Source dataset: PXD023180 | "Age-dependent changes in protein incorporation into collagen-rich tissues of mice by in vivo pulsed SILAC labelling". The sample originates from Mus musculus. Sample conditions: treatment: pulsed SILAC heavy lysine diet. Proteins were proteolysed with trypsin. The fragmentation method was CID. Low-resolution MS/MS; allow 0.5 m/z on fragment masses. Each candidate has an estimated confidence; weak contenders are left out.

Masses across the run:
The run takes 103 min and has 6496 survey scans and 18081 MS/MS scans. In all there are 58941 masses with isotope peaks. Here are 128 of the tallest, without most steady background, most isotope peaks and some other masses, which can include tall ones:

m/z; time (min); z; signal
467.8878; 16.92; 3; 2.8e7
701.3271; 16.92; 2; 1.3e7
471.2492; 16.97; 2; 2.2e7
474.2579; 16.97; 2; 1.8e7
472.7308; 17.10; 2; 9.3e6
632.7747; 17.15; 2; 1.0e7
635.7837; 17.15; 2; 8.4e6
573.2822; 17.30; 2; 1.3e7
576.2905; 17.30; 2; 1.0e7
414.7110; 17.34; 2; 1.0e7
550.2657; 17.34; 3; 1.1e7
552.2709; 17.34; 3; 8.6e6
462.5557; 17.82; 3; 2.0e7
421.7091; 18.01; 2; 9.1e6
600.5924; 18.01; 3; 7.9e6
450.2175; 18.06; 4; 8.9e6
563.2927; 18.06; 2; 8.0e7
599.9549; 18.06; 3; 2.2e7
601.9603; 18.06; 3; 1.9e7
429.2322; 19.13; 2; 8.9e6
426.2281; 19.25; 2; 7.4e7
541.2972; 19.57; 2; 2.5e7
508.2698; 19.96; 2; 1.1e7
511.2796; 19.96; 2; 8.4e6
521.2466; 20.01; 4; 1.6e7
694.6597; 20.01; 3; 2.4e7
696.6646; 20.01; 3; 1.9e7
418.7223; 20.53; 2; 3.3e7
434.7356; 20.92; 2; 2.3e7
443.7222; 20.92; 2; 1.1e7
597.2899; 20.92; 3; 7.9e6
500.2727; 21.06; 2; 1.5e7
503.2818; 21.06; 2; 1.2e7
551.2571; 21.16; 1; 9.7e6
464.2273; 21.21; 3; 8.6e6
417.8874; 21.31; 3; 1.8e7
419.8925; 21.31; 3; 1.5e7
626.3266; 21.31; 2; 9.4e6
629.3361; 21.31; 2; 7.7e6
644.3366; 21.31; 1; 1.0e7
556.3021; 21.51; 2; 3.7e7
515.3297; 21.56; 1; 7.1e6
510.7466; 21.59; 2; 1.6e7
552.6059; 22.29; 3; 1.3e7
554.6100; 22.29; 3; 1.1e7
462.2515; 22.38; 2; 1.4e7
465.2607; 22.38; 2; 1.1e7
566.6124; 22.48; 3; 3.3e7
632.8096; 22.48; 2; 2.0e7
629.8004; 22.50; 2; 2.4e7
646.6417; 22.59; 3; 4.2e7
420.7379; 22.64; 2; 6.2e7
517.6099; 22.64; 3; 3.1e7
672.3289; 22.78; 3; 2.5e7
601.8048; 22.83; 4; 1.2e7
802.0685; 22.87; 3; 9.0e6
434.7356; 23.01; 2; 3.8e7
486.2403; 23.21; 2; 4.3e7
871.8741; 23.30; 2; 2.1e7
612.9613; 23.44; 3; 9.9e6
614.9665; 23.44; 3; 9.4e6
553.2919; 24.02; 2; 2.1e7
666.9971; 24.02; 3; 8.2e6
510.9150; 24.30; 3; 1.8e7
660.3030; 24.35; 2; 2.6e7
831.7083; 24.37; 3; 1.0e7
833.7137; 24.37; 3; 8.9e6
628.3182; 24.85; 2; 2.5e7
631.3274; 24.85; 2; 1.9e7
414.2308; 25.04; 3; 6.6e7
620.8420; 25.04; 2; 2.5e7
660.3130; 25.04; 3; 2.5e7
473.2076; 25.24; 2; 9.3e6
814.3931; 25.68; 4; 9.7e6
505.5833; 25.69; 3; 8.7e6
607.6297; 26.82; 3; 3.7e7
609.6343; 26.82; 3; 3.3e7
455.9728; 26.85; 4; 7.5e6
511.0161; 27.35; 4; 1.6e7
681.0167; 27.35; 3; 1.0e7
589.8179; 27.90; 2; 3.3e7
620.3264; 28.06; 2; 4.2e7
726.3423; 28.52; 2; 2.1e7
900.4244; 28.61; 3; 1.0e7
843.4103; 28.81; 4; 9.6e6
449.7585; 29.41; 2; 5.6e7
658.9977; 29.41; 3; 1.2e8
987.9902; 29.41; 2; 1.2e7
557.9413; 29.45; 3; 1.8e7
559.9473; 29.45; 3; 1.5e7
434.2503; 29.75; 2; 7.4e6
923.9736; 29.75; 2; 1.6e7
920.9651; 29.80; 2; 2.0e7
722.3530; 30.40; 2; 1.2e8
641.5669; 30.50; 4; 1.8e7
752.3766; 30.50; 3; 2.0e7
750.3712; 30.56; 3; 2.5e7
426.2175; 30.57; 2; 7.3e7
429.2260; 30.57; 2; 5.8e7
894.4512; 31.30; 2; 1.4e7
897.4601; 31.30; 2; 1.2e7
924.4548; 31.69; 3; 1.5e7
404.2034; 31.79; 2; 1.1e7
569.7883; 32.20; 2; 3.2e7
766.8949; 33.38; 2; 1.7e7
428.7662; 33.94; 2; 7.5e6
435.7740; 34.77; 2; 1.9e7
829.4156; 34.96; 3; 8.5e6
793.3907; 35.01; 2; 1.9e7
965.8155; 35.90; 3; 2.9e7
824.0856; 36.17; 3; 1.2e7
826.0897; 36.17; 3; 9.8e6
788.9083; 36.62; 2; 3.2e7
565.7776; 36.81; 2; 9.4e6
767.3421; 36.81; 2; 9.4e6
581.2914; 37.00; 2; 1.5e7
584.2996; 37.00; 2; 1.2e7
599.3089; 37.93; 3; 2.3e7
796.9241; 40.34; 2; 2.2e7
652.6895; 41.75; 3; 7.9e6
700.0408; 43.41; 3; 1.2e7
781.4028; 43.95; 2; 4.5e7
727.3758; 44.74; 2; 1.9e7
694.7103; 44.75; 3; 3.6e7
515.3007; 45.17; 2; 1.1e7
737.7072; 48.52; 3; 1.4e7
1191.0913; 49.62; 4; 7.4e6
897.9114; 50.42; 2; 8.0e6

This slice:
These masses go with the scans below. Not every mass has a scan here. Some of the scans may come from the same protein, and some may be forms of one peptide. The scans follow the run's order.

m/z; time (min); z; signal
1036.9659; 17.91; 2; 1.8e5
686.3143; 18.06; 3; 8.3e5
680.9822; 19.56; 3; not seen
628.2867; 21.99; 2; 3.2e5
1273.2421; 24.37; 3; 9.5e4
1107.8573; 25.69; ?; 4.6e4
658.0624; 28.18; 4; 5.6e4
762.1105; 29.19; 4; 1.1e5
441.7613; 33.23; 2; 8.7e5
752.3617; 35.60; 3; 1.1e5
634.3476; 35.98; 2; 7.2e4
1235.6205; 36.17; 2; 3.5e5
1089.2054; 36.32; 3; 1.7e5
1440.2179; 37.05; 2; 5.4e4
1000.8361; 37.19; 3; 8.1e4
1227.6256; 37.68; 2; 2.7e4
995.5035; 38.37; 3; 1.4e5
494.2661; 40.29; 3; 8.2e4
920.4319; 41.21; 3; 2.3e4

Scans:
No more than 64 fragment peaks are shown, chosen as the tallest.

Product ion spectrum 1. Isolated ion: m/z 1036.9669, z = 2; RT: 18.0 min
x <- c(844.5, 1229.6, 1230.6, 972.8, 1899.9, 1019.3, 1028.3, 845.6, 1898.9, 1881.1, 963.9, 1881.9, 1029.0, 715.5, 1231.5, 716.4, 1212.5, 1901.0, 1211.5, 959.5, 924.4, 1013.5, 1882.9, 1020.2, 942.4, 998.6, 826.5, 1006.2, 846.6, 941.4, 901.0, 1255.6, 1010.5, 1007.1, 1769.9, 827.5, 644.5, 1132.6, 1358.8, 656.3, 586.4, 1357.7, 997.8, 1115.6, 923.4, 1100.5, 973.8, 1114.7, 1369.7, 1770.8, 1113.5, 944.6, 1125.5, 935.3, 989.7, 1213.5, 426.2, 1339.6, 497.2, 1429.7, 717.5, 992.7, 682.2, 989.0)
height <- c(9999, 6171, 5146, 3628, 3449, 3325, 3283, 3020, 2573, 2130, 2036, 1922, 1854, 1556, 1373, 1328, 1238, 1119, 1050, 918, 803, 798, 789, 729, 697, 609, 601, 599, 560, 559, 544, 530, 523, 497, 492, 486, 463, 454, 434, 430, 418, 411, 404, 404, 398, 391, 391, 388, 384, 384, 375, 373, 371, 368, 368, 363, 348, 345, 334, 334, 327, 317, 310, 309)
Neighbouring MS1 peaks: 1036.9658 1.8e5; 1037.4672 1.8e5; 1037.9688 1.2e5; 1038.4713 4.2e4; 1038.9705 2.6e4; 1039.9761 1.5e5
Top candidate: EGSP(+15.99)GAEGSP(+15.99)GRDGAP(+15.99)GAKGDR
Confidence in the match: 35%
Alternatives: other, probability 65%
Interpreted peaks: 426.2 -> b5-H2O, 497.2 -> b6-H2O, 586.4 -> y6-NH3, 715.5 -> y15^2+, 716.4 -> y7, 717.5 -> y7 isotope, 826.5 -> y9-H2O, 844.5 -> y9, 845.6 -> y9 isotope, 942.4 -> y10-NH3, 959.5 -> y10, 972.8 -> y21^2+, 1028.3 -> parent-H2O^2+, 1114.7 -> b12, 1115.6 -> y11, 1211.5 -> b13-H2O, 1212.5 -> b13-NH3, 1213.5 -> b13-NH3 isotope, 1229.6 -> b13, 1230.6 -> b13 isotope, 1339.6 -> b15-H2O, 1357.7 -> b15, 1358.8 -> b15 isotope, 1429.7 -> y15, 1898.9 -> b21, 1899.9 -> b21 isotope

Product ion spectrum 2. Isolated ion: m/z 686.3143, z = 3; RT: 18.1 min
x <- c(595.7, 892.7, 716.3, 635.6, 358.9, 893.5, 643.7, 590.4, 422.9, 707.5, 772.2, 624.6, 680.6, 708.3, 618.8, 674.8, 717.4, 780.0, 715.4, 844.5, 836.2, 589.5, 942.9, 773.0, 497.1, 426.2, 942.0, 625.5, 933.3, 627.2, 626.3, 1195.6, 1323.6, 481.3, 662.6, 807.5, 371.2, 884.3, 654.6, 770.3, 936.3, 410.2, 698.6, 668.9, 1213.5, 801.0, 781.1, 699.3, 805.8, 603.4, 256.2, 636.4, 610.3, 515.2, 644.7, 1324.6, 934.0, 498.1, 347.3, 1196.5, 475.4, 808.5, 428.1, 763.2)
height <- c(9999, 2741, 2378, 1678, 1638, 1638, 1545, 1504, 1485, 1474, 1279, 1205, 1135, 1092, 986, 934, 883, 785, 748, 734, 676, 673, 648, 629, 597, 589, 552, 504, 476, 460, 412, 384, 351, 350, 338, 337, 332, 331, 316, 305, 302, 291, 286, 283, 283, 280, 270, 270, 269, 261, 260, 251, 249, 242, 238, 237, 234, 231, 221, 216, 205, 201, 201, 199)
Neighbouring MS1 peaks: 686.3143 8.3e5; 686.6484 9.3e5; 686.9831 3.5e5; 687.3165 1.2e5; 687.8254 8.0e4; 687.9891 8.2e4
Top candidate: EGSP(+15.99)GAEGSPGRDGAP(+15.99)GAKGDR
Confidence in the match: 70%
Alternatives: other, probability 30%
Interpreted peaks: 256.2 -> b3-H2O, 347.3 -> y3, 358.9 -> y7^2+, 422.9 -> y9^2+, 426.2 -> b5-H2O, 475.4 -> y4, 497.1 -> b6-H2O, 498.1 -> b6-H2O isotope, 515.2 -> b6, 595.7 -> y19^3+, 603.4 -> y6, 624.6 -> y20^3+, 635.6 -> y13^2+ or b14^2+, 643.7 -> y21^3+, 680.6 -> parent-H2O^3+, 707.5 -> y15^2+, 716.3 -> y7, 717.4 -> y7 isotope, 772.2 -> y16^2+, 807.5 -> y17^2+, 844.5 -> y9, 892.7 -> y19^2+, 942.0 -> b21^2+, 1213.5 -> b13

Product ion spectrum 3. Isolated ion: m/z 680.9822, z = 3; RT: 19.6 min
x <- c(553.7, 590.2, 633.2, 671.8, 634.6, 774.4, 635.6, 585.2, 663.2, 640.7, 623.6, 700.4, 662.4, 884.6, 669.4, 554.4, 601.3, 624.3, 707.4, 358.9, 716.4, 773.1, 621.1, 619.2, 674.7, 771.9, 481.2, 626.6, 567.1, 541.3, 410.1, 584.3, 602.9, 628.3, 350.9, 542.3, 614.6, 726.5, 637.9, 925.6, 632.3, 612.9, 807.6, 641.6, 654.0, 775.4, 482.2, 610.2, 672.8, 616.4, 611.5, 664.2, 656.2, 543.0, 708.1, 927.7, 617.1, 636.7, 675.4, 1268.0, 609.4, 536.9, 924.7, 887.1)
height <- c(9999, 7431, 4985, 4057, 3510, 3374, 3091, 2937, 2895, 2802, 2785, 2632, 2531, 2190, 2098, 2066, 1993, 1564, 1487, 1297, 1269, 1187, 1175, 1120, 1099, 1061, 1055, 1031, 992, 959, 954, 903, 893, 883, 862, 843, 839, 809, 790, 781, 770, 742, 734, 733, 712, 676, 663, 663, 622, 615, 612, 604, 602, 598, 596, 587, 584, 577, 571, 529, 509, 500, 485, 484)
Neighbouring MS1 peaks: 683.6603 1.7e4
Top candidate: EGSPGAEGSPGRDGAP(+15.99)GAKGDR
Confidence in the match: 25%
Alternatives: other, probability 75%
Interpreted peaks: 358.9 -> y7^2+, 410.1 -> b5-H2O, 481.2 -> b6-H2O, 585.2 -> y6-H2O, 590.2 -> y19^3+ or b13-H2O^2+, 610.2 -> b7-H2O, 628.3 -> b7, 663.2 -> b15^2+, 707.4 -> y15^2+, 716.4 -> y7, 771.9 -> y16^2+, 807.6 -> y17^2+, 884.6 -> y19^2+

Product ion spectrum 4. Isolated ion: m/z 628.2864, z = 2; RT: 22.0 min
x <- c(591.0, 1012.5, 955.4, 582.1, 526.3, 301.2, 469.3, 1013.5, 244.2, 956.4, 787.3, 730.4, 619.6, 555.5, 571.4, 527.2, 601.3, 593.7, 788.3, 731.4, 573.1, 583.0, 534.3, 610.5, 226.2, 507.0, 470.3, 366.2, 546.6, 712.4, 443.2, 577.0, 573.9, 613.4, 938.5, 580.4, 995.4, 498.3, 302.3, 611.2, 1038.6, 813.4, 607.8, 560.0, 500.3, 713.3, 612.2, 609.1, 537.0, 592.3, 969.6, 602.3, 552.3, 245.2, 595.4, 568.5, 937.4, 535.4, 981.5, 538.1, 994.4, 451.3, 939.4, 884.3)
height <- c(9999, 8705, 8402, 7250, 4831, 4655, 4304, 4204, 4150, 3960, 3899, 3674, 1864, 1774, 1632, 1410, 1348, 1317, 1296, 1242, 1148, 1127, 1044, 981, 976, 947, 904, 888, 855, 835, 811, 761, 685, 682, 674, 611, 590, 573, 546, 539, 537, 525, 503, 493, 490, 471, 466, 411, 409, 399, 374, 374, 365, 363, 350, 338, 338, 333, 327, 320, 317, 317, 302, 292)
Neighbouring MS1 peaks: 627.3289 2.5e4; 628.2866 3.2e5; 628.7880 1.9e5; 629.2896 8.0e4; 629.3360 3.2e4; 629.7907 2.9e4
Top candidate: NGDRGETGPAGPAG
Confidence in the match: 99%
Interpreted peaks: 226.2 -> y3-H2O, 244.2 -> y3, 301.2 -> y4, 443.2 -> b4, 451.3 -> y6-H2O, 469.3 -> y6, 470.3 -> y6 isotope, 500.3 -> b5, 507.0 -> b11^2+, 526.3 -> y7, 527.2 -> y7 isotope, 555.5 -> b12^2+, 571.4 -> y13^2+, 591.0 -> b13^2+, 601.3 -> a6, 611.2 -> b6-H2O, 619.6 -> parent-H2O^2+, 712.4 -> b7-H2O, 730.4 -> b7, 731.4 -> b7 isotope, 787.3 -> b8, 788.3 -> b8 isotope, 813.4 -> y10, 884.3 -> b9, 937.4 -> b10-H2O, 938.5 -> b10-NH3, 939.4 -> b10-NH3 isotope, 955.4 -> b10, 956.4 -> b10 isotope, 969.6 -> y11, 994.4 -> b11-H2O, 995.4 -> b11-NH3, 1012.5 -> b11, 1013.5 -> b11 isotope

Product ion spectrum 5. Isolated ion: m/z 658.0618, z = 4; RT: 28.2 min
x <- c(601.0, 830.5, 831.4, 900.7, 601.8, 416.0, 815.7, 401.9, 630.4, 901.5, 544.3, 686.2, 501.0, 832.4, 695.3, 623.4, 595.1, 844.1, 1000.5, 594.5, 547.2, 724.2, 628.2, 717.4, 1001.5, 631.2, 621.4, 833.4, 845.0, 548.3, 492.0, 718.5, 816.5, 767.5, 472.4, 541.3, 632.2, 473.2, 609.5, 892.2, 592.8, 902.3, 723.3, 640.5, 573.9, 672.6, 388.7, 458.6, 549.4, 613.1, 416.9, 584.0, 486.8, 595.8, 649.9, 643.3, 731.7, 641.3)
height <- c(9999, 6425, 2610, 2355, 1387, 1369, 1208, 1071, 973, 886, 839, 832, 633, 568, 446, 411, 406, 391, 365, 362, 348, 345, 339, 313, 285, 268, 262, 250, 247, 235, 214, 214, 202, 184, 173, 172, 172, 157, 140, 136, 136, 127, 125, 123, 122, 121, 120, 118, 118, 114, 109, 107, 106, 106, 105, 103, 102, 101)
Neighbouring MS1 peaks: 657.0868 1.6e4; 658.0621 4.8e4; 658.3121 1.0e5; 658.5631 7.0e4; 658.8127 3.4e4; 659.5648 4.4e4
Top candidate: GERGFP(+15.99)GLP(+15.99)GPSGEP(+15.99)GKQGPSGSSGER
Confidence in the match: 40%
Alternatives: other, probability 60%
Interpreted peaks: 416.0 -> b8^2+, 501.0 -> b10^2+, 544.3 -> y17^3+, 547.2 -> b5, 601.0 -> y19^3+, 630.4 -> y13^2+, 686.2 -> b14^2+ or y14-H2O^2+, 717.4 -> b7, 815.7 -> y17^2+, 830.5 -> b8, 831.4 -> b8 isotope, 844.1 -> y18^2+, 900.7 -> y19^2+, 1000.5 -> b10, 1001.5 -> b10 isotope

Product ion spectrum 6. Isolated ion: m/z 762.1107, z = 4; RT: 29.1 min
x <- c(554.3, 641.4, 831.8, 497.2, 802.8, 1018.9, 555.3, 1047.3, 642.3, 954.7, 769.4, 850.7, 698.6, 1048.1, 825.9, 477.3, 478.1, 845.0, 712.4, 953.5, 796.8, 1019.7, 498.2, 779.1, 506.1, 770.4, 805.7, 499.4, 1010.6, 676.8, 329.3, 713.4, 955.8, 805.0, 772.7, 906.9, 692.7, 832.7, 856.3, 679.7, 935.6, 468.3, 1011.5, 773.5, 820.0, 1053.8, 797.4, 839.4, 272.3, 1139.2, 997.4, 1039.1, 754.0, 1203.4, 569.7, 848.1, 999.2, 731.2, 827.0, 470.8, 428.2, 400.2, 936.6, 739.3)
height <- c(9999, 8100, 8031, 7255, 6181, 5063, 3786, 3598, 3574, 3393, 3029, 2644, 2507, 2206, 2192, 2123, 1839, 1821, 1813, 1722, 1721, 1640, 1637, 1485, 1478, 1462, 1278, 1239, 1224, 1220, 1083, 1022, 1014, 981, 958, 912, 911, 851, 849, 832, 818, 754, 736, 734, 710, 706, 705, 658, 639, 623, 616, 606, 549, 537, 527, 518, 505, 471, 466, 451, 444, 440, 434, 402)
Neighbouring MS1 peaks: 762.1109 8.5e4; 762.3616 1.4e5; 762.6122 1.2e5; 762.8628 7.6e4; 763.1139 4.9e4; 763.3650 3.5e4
Top candidate: GHRGFSGLQGPP(+15.99)GSP(+15.99)GSP(+15.99)GEQGPSGASGPAGPR
Confidence in the match: 70%
Alternatives: other, probability 30%
Interpreted peaks: 329.3 -> y3, 400.2 -> y4, 470.8 -> b9^2+, 477.3 -> y11^2+, 497.2 -> y5, 498.2 -> y5 isotope, 554.3 -> y6, 569.7 -> y13^2+, 641.4 -> y7, 676.8 -> b14^2+, 679.7 -> b21^3+, 698.6 -> b22^3+, 712.4 -> y8, 713.4 -> y8 isotope, 769.4 -> y9, 770.4 -> y9 isotope, 802.8 -> b26^3+, 805.0 -> b17^2+, 831.8 -> b27^3+, 848.1 -> y19^2+, 850.7 -> b28^3+, 856.3 -> y10, 953.5 -> y11, 954.7 -> b20^2+, 997.4 -> b10, 1010.6 -> y12, 1011.5 -> y12 isotope, 1018.9 -> b21^2+, 1047.3 -> b22^2+, 1053.8 -> y24^2+, 1139.2 -> b24^2+

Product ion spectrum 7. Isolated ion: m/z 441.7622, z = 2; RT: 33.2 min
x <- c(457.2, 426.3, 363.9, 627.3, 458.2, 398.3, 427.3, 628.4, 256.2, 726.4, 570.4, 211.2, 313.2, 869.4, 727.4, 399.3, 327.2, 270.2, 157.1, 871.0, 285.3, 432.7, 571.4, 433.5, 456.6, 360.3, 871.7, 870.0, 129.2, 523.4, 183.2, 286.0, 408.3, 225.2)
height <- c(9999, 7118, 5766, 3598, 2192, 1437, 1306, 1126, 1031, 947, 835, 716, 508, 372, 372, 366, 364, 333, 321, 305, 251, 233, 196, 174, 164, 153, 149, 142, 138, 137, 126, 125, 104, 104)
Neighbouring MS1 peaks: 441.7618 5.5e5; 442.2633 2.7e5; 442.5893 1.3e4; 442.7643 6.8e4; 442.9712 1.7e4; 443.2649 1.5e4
Top candidate: GVVGLPGQR
Confidence in the match: 99%
Interpreted peaks: 129.2 -> a2, 256.2 -> b3, 313.2 -> b4, 360.3 -> y3, 363.9 -> y7^2+, 398.3 -> a5, 408.3 -> b5-H2O, 426.3 -> b5, 427.3 -> b5 isotope, 432.7 -> parent-H2O^2+, 457.2 -> y4, 458.2 -> y4 isotope, 523.4 -> b6, 570.4 -> y5, 571.4 -> y5 isotope, 627.3 -> y6, 628.4 -> y6 isotope, 726.4 -> y7, 727.4 -> y7 isotope

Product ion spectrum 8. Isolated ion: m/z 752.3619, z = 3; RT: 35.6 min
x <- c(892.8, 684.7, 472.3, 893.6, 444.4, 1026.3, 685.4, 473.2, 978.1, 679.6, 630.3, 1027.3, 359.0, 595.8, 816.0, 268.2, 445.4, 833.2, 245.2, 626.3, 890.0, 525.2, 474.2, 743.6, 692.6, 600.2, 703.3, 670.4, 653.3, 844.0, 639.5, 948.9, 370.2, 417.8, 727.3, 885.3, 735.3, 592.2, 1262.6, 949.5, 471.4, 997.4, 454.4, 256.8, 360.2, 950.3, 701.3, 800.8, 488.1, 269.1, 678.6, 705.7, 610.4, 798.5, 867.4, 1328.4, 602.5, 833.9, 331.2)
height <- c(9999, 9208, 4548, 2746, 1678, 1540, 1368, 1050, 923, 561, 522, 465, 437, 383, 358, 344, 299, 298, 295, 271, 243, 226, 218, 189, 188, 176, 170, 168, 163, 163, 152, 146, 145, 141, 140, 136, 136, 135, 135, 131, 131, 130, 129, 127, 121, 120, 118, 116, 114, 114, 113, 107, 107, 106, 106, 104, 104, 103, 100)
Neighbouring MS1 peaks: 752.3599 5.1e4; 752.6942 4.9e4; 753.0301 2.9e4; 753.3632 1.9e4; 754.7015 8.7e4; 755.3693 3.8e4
Top candidate: GFPGLPGPSGEP(+15.99)GKQGPSGSSGER
Confidence in the match: 35%
Alternatives: other, probability 65%
Interpreted peaks: 268.2 -> y5^2+, 359.0 -> b4, 360.2 -> b4 isotope, 444.4 -> a5, 472.3 -> b5, 473.2 -> b5 isotope, 626.3 -> b7, 630.3 -> y13^2+, 684.7 -> y22^3+, 833.2 -> y9, 892.8 -> y19^2+, 1026.3 -> y22^2+

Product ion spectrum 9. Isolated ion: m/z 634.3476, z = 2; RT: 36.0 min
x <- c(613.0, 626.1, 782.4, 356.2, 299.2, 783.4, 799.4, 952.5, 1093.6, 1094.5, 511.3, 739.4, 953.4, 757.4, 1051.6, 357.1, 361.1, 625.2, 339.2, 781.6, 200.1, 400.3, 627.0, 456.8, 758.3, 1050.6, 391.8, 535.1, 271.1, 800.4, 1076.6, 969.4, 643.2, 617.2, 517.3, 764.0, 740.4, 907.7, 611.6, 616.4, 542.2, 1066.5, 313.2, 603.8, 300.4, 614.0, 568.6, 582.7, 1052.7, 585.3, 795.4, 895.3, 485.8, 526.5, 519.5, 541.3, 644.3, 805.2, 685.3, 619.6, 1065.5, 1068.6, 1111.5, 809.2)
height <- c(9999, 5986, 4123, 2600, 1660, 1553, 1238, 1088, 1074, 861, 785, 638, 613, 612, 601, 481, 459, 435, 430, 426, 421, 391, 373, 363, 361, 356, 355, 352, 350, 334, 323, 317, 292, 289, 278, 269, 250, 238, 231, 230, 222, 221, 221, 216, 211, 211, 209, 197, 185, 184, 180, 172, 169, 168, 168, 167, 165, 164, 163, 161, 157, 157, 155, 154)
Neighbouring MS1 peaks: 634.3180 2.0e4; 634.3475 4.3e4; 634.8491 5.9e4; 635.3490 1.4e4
Top candidate: (+43.01)-GVVGLPGQRGER
Confidence in the match: 85%
Alternatives: other, probability 15%
Interpreted peaks: 200.1 -> b2, 271.1 -> a3, 299.2 -> b3, 339.2 -> b4-NH3, 356.2 -> b4, 357.1 -> b4 isotope, 361.1 -> y3, 400.3 -> y7^2+, 456.8 -> y8^2+, 517.3 -> y4, 782.4 -> y7-NH3, 783.4 -> y7-NH3 isotope, 799.4 -> y7, 800.4 -> y7 isotope, 952.5 -> y9-NH3, 953.4 -> y9-NH3 isotope, 1050.6 -> y10-H2O, 1051.6 -> y10-NH3, 1052.7 -> y10-NH3 isotope, 1076.6 -> b11-NH3, 1093.6 -> b11, 1094.5 -> b11 isotope

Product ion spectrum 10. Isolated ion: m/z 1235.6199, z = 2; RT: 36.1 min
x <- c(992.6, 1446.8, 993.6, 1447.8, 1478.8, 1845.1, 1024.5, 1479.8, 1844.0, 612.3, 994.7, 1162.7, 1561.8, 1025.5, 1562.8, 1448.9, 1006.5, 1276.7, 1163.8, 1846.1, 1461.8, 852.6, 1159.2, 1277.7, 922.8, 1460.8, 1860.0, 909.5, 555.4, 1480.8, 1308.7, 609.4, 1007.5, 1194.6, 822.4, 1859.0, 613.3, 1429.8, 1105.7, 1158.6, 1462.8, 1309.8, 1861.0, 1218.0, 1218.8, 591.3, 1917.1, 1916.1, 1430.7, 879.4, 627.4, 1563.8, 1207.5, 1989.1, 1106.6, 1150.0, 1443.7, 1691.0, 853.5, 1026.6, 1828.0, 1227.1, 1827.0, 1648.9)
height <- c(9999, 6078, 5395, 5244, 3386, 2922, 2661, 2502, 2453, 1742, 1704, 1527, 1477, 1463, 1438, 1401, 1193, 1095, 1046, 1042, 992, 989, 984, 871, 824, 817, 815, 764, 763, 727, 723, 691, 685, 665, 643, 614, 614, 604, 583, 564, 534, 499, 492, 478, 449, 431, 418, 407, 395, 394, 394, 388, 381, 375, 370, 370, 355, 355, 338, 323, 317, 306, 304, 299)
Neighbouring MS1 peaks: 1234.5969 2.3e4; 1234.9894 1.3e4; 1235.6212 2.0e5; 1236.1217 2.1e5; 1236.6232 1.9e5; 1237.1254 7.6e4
Top candidate: GPP(+15.99)GSAGSPGKDGLNGLP(+15.99)GPIGP(+15.99)P(+15.99)GPR
Confidence in the match: 60%
Alternatives: GPP(+15.99)GSAGSPGKDGLNGLP(+15.99)GPIGPP(+15.99)GP(+15.99)R, probability 10%; other, probability 30%
Interpreted peaks for the first candidate: 555.4 -> y5, 609.4 -> b8-H2O, 612.3 -> y6, 613.3 -> y6 isotope, 627.4 -> b8, 822.4 -> y8, 879.4 -> y9, 909.5 -> b11, 922.8 -> y19^2+, 992.6 -> y10, 993.6 -> y10 isotope, 1006.5 -> b12-H2O, 1024.5 -> b12, 1025.5 -> b12 isotope, 1105.7 -> y11, 1106.6 -> y11 isotope, 1158.6 -> y25^2+, 1162.7 -> y12, 1163.8 -> y12 isotope, 1194.6 -> b14, 1276.7 -> y13, 1277.7 -> y13 isotope, 1308.7 -> b15, 1309.8 -> b15 isotope, 1429.8 -> y15-NH3, 1430.7 -> y15-NH3 isotope, 1446.8 -> y15, 1447.8 -> y15 isotope, 1460.8 -> b17-H2O, 1461.8 -> b17-NH3, 1462.8 -> b17-NH3 isotope, 1478.8 -> b17, 1479.8 -> b17 isotope, 1561.8 -> y16, 1562.8 -> y16 isotope, 1648.9 -> b19, 1827.0 -> y19-NH3, 1828.0 -> y19-NH3 isotope, 1844.0 -> y19, 1845.1 -> y19 isotope, 1859.0 -> b21, 1860.0 -> b21 isotope, 1916.1 -> b22, 1917.1 -> b22 isotope

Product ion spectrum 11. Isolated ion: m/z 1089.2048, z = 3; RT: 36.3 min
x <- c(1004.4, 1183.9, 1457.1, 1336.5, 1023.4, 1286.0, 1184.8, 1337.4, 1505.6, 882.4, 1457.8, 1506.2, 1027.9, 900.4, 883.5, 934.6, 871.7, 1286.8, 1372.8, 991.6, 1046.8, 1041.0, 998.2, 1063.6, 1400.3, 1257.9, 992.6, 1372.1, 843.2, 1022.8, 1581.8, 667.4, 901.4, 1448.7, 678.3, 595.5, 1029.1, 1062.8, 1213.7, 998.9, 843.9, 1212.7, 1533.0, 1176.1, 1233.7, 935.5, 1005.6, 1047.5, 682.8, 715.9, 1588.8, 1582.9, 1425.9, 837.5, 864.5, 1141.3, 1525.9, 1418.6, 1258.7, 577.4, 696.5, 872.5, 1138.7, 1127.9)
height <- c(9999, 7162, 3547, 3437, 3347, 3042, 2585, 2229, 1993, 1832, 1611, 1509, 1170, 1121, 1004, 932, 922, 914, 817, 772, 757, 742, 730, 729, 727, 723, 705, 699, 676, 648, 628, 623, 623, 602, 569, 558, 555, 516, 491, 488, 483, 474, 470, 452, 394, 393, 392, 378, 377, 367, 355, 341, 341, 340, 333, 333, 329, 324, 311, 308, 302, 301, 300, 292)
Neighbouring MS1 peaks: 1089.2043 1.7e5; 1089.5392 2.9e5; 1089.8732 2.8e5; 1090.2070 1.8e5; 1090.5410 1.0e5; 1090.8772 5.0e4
Top candidate: GAAGPP(+15.99)GATGFP(+15.99)GAAGRVGPP(+15.99)GPSGNAGPP(+15.99)GPP(+15.99)GPVGK
Confidence in the match: 65%
Alternatives: other, probability 35%
Interpreted peaks: 577.4 -> b8-H2O, 595.5 -> b8, 667.4 -> y7, 678.3 -> b9-H2O, 696.5 -> b9, 837.5 -> y9, 843.2 -> y19^2+, 871.7 -> y20^2+, 882.4 -> b11-H2O, 883.5 -> b11-H2O isotope, 900.4 -> b11, 901.4 -> b11 isotope, 934.6 -> y10, 935.5 -> y10 isotope, 991.6 -> y11, 1027.9 -> y23^2+, 1183.9 -> y27^2+, 1212.7 -> b15, 1233.7 -> y14, 1286.0 -> y29^2+, 1336.5 -> y30^2+, 1400.3 -> y32^2+, 1425.9 -> b17, 1457.1 -> y33^2+, 1505.6 -> y34^2+, 1581.8 -> b19, 1582.9 -> b19 isotope

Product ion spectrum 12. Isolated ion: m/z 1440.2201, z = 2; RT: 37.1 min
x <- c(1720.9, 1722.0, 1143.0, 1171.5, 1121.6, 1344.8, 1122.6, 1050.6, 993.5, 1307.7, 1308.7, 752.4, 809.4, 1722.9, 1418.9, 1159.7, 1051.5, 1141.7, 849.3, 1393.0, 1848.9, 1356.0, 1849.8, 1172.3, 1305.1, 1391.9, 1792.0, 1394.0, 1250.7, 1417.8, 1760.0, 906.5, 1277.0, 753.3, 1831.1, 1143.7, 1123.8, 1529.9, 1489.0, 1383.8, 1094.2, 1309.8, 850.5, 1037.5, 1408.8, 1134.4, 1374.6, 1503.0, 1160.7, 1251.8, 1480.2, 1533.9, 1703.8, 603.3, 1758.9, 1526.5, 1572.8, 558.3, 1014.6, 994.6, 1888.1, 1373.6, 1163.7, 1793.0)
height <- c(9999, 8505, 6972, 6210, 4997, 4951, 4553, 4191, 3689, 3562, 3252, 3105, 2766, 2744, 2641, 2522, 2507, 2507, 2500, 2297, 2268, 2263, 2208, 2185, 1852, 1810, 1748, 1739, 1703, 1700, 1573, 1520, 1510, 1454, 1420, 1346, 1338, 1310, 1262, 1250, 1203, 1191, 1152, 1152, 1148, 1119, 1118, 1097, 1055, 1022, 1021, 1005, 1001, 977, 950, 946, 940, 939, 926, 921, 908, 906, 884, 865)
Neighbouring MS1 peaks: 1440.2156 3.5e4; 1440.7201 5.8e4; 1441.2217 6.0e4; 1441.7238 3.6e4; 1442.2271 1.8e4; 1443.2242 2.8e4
Top candidate: GLTGPIGPP(+15.99)GPAGAP(+15.99)GDKGEAGPSGPPGPTGAR
Confidence in the match: 40%
Alternatives: other, probability 60%
Interpreted peaks: 558.3 -> y6, 752.4 -> y8, 753.3 -> y8 isotope, 809.4 -> y9, 993.5 -> y11, 994.6 -> y11 isotope, 1037.5 -> y24^2+, 1050.6 -> y12, 1051.5 -> y12 isotope, 1094.2 -> y25^2+, 1121.6 -> y13, 1141.7 -> b14-H2O, 1143.0 -> y26^2+, 1159.7 -> b14, 1160.7 -> b14 isotope, 1171.5 -> y27^2+, 1250.7 -> y14, 1251.8 -> y14 isotope, 1307.7 -> y15, 1308.7 -> y15 isotope, 1417.8 -> y16-H2O, 1572.8 -> b18, 1703.8 -> y19-NH3, 1720.9 -> y19, 1722.0 -> y19 isotope, 1758.9 -> b20, 1792.0 -> y20, 1793.0 -> y20 isotope, 1848.9 -> y21, 1849.8 -> y21 isotope

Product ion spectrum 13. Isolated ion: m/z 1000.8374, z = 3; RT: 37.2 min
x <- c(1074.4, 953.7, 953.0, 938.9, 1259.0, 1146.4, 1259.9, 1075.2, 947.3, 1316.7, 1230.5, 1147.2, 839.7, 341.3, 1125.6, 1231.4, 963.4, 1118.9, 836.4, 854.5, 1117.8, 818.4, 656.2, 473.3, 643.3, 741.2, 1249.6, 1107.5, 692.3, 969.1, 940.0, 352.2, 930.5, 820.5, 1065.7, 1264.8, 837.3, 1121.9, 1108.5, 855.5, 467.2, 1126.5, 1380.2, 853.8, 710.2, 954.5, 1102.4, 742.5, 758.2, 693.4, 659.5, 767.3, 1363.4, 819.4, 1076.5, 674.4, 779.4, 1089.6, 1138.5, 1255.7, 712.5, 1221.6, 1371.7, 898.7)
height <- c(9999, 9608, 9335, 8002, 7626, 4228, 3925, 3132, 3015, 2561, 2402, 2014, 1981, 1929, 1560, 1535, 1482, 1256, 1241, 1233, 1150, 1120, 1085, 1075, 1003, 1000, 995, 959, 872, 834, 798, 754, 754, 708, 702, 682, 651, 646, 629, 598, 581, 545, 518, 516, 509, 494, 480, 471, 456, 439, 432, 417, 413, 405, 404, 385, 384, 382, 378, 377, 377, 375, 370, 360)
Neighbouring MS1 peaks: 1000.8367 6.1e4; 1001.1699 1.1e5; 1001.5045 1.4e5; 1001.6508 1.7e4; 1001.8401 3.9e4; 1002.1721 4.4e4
Top candidate: GSPGADGPAGSP(+15.99)GTP(+15.99)GPQGIAGQRGVVGLP(+15.99)GQR
Confidence in the match: 35%
Alternatives: other, probability 65%
Interpreted peaks: 352.2 -> b5-H2O, 467.2 -> b6-H2O, 473.3 -> y4, 643.3 -> y6, 656.2 -> y13^2+, 692.3 -> b9-H2O, 693.4 -> b9-H2O isotope, 710.2 -> b9, 712.5 -> y14^2+, 741.2 -> y15^2+, 742.5 -> y7, 767.3 -> b10, 836.4 -> b11-H2O, 837.3 -> b11-H2O isotope, 839.7 -> y27^3+, 853.8 -> y17^2+, 854.5 -> b11, 855.5 -> b11 isotope, 898.7 -> y9, 938.9 -> y19^2+, 953.0 -> y31^3+, 1074.4 -> y22^2+, 1107.5 -> b14-H2O, 1108.5 -> b14-H2O isotope, 1117.8 -> y23^2+, 1125.6 -> b14, 1126.5 -> b14 isotope, 1146.4 -> y24^2+, 1230.5 -> y26^2+, 1259.0 -> y27^2+, 1264.8 -> b29^2+, 1380.2 -> y30^2+

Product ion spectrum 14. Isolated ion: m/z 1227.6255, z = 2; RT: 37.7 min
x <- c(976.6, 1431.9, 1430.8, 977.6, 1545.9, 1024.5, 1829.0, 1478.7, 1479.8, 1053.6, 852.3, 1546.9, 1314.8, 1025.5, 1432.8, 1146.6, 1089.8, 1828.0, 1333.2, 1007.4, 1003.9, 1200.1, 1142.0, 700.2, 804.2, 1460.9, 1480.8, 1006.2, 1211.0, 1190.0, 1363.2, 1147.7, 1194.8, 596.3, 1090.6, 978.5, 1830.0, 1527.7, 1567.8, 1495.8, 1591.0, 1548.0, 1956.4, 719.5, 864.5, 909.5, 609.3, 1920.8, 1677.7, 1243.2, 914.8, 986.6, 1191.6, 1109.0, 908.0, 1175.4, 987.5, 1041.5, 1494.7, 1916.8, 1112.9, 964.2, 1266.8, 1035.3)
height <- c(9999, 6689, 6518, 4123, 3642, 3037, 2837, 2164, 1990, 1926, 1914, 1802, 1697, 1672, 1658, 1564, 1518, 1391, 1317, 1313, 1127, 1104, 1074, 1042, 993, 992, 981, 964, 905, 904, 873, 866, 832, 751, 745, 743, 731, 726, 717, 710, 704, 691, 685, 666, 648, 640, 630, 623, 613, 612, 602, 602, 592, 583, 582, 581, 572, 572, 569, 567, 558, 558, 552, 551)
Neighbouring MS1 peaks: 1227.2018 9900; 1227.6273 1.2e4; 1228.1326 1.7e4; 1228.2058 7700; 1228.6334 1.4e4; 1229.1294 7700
Top candidate: GPP(+15.99)GSAGSPGKDGLNGLP(+15.99)GPIGPP(+15.99)GPR
Confidence in the match: 25%
Alternatives: other, probability 75%
Interpreted peaks: 596.3 -> y6, 609.3 -> b8-H2O, 909.5 -> b11, 914.8 -> y19^2+, 976.6 -> y10, 977.6 -> y10 isotope, 986.6 -> y21^2+, 1007.4 -> b12-NH3, 1024.5 -> b12, 1025.5 -> b12 isotope, 1089.8 -> y11, 1090.6 -> y11 isotope, 1146.6 -> y12, 1147.7 -> y12 isotope, 1194.8 -> b14, 1430.8 -> y15, 1431.9 -> y15 isotope, 1478.7 -> b17, 1479.8 -> b17 isotope, 1545.9 -> y16, 1546.9 -> y16 isotope, 1828.0 -> y19

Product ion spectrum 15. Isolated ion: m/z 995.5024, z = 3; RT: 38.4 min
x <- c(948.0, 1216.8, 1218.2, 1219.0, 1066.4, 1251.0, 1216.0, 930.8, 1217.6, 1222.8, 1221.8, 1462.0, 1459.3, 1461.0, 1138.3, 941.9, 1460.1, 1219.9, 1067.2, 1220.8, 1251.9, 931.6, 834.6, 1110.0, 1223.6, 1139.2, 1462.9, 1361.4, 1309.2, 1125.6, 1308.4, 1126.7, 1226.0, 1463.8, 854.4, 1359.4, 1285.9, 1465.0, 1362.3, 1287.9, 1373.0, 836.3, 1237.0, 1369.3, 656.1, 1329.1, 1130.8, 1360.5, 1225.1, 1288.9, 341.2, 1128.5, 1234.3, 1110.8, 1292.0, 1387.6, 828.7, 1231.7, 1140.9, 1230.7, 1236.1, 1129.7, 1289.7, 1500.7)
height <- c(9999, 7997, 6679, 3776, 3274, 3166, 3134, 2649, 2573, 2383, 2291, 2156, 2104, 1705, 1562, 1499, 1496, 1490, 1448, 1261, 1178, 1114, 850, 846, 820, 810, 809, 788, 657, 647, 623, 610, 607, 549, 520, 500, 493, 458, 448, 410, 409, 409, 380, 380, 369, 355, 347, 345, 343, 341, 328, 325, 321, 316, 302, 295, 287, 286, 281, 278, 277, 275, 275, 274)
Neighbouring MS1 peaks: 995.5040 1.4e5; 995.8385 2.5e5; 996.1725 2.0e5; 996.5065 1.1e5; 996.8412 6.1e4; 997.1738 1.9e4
Top candidate: GSPGADGPAGSP(+15.99)GTP(+15.99)GPQGIAGQRGVVGLPGQR
Confidence in the match: 25%
Alternatives: GSPGADGPAGSP(+15.99)GTPGPQGIAGQRGVVGLP(+15.99)GQR, probability 10%; other, probability 65%
Interpreted peaks for the first candidate: 854.4 -> b11, 930.8 -> y19^2+, 1066.4 -> y22^2+, 1110.0 -> y23^2+, 1125.6 -> b14, 1138.3 -> y24^2+, 1251.0 -> y27^2+, 1308.4 -> y28^2+

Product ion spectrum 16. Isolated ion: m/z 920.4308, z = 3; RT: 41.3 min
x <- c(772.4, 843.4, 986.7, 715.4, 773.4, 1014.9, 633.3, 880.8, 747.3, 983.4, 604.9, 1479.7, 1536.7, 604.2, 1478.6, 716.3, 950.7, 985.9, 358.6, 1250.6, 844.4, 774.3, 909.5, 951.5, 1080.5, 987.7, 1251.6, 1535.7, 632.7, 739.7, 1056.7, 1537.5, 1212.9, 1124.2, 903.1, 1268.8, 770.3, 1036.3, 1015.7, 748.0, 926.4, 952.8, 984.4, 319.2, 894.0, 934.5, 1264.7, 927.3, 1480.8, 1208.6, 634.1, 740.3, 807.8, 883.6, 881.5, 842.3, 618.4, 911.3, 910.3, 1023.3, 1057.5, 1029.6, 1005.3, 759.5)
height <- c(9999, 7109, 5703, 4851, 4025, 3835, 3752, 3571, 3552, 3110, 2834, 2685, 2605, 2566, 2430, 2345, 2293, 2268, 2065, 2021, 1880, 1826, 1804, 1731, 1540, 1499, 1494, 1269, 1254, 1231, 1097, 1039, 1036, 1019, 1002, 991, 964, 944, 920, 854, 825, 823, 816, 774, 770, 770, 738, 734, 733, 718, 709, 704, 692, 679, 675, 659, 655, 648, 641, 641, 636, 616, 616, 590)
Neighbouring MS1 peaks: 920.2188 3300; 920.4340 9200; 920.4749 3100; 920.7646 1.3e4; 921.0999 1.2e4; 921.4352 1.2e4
Top candidate: QGPSGSSGERGPP(+15.99)GPMGPPGLAGPP(+15.99)GESGR
Confidence in the match: 35%
Alternatives: other, probability 65%
Interpreted peaks: 319.2 -> y3, 618.4 -> y6, 715.4 -> y7, 716.3 -> y7 isotope, 747.3 -> y16^2+, 770.3 -> b9-NH3, 772.4 -> y8, 773.4 -> y8 isotope, 843.4 -> y9, 844.4 -> y9 isotope, 880.8 -> y19^2+, 926.4 -> b10-NH3, 983.4 -> b11-NH3, 984.4 -> b11-NH3 isotope, 986.7 -> y21^2+, 1023.3 -> b23^2+, 1080.5 -> b12-NH3 or y23^2+, 1250.6 -> b14-NH3, 1251.6 -> b14-NH3 isotope

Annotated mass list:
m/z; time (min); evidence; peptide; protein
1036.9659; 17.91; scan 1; EGSP(+15.99)GAEGSP(+15.99)GRDGAP(+15.99)GAKGDR (only a guess); Col1a1, if the peptide is right
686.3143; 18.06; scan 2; EGSP(+15.99)GAEGSPGRDGAP(+15.99)GAKGDR (uncertain); Col1a1, if the peptide is right
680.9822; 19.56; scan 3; EGSPGAEGSPGRDGAP(+15.99)GAKGDR (only a guess); Col1a1, if the peptide is right
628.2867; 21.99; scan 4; NGDRGETGPAGPAG; Col1a1
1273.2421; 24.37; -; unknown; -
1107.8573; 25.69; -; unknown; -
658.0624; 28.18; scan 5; GERGFP(+15.99)GLP(+15.99)GPSGEP(+15.99)GKQGPSGSSGER (only a guess); Col1a1, if the peptide is right
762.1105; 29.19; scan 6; GHRGFSGLQGPP(+15.99)GSP(+15.99)GSP(+15.99)GEQGPSGASGPAGPR (uncertain); Col1a1, if the peptide is right
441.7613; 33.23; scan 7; GVVGLPGQR; Col1a1
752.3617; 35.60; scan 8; GFPGLPGPSGEP(+15.99)GKQGPSGSSGER (only a guess); Col1a1, if the peptide is right
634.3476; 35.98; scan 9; (+43.01)-GVVGLPGQRGER; Col1a1
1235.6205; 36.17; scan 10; GPP(+15.99)GSAGSPGKDGLNGLP(+15.99)GPIGP(+15.99)P(+15.99)GPR (uncertain); Col1a1, if the peptide is right
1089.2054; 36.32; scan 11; GAAGPP(+15.99)GATGFP(+15.99)GAAGRVGPP(+15.99)GPSGNAGPP(+15.99)GPP(+15.99)GPVGK (uncertain); Col1a1, if the peptide is right
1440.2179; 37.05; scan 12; GLTGPIGPP(+15.99)GPAGAP(+15.99)GDKGEAGPSGPPGPTGAR (only a guess); Col1a1, if the peptide is right
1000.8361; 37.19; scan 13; GSPGADGPAGSP(+15.99)GTP(+15.99)GPQGIAGQRGVVGLP(+15.99)GQR (only a guess); Col1a1, if the peptide is right
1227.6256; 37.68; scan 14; GPP(+15.99)GSAGSPGKDGLNGLP(+15.99)GPIGPP(+15.99)GPR (only a guess); Col1a1, if the peptide is right
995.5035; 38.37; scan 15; GSPGADGPAGSP(+15.99)GTP(+15.99)GPQGIAGQRGVVGLPGQR (only a guess); Col1a1, if the peptide is right
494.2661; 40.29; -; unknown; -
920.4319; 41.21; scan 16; QGPSGSSGERGPP(+15.99)GPMGPPGLAGPP(+15.99)GESGR (only a guess); Col1a1, if the peptide is right

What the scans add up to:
- Scans 4, 7 and 9: 3 peptides of Collagen alpha-1(I) chain (Col1a1, P11087). These scans cover residues 948-959 and 1052-1065 of its 1453 residues. Scans 1, 2, 3, 5, 6, 8, 10, 11, 12, 13, 14, 15 and 16 may belong here too.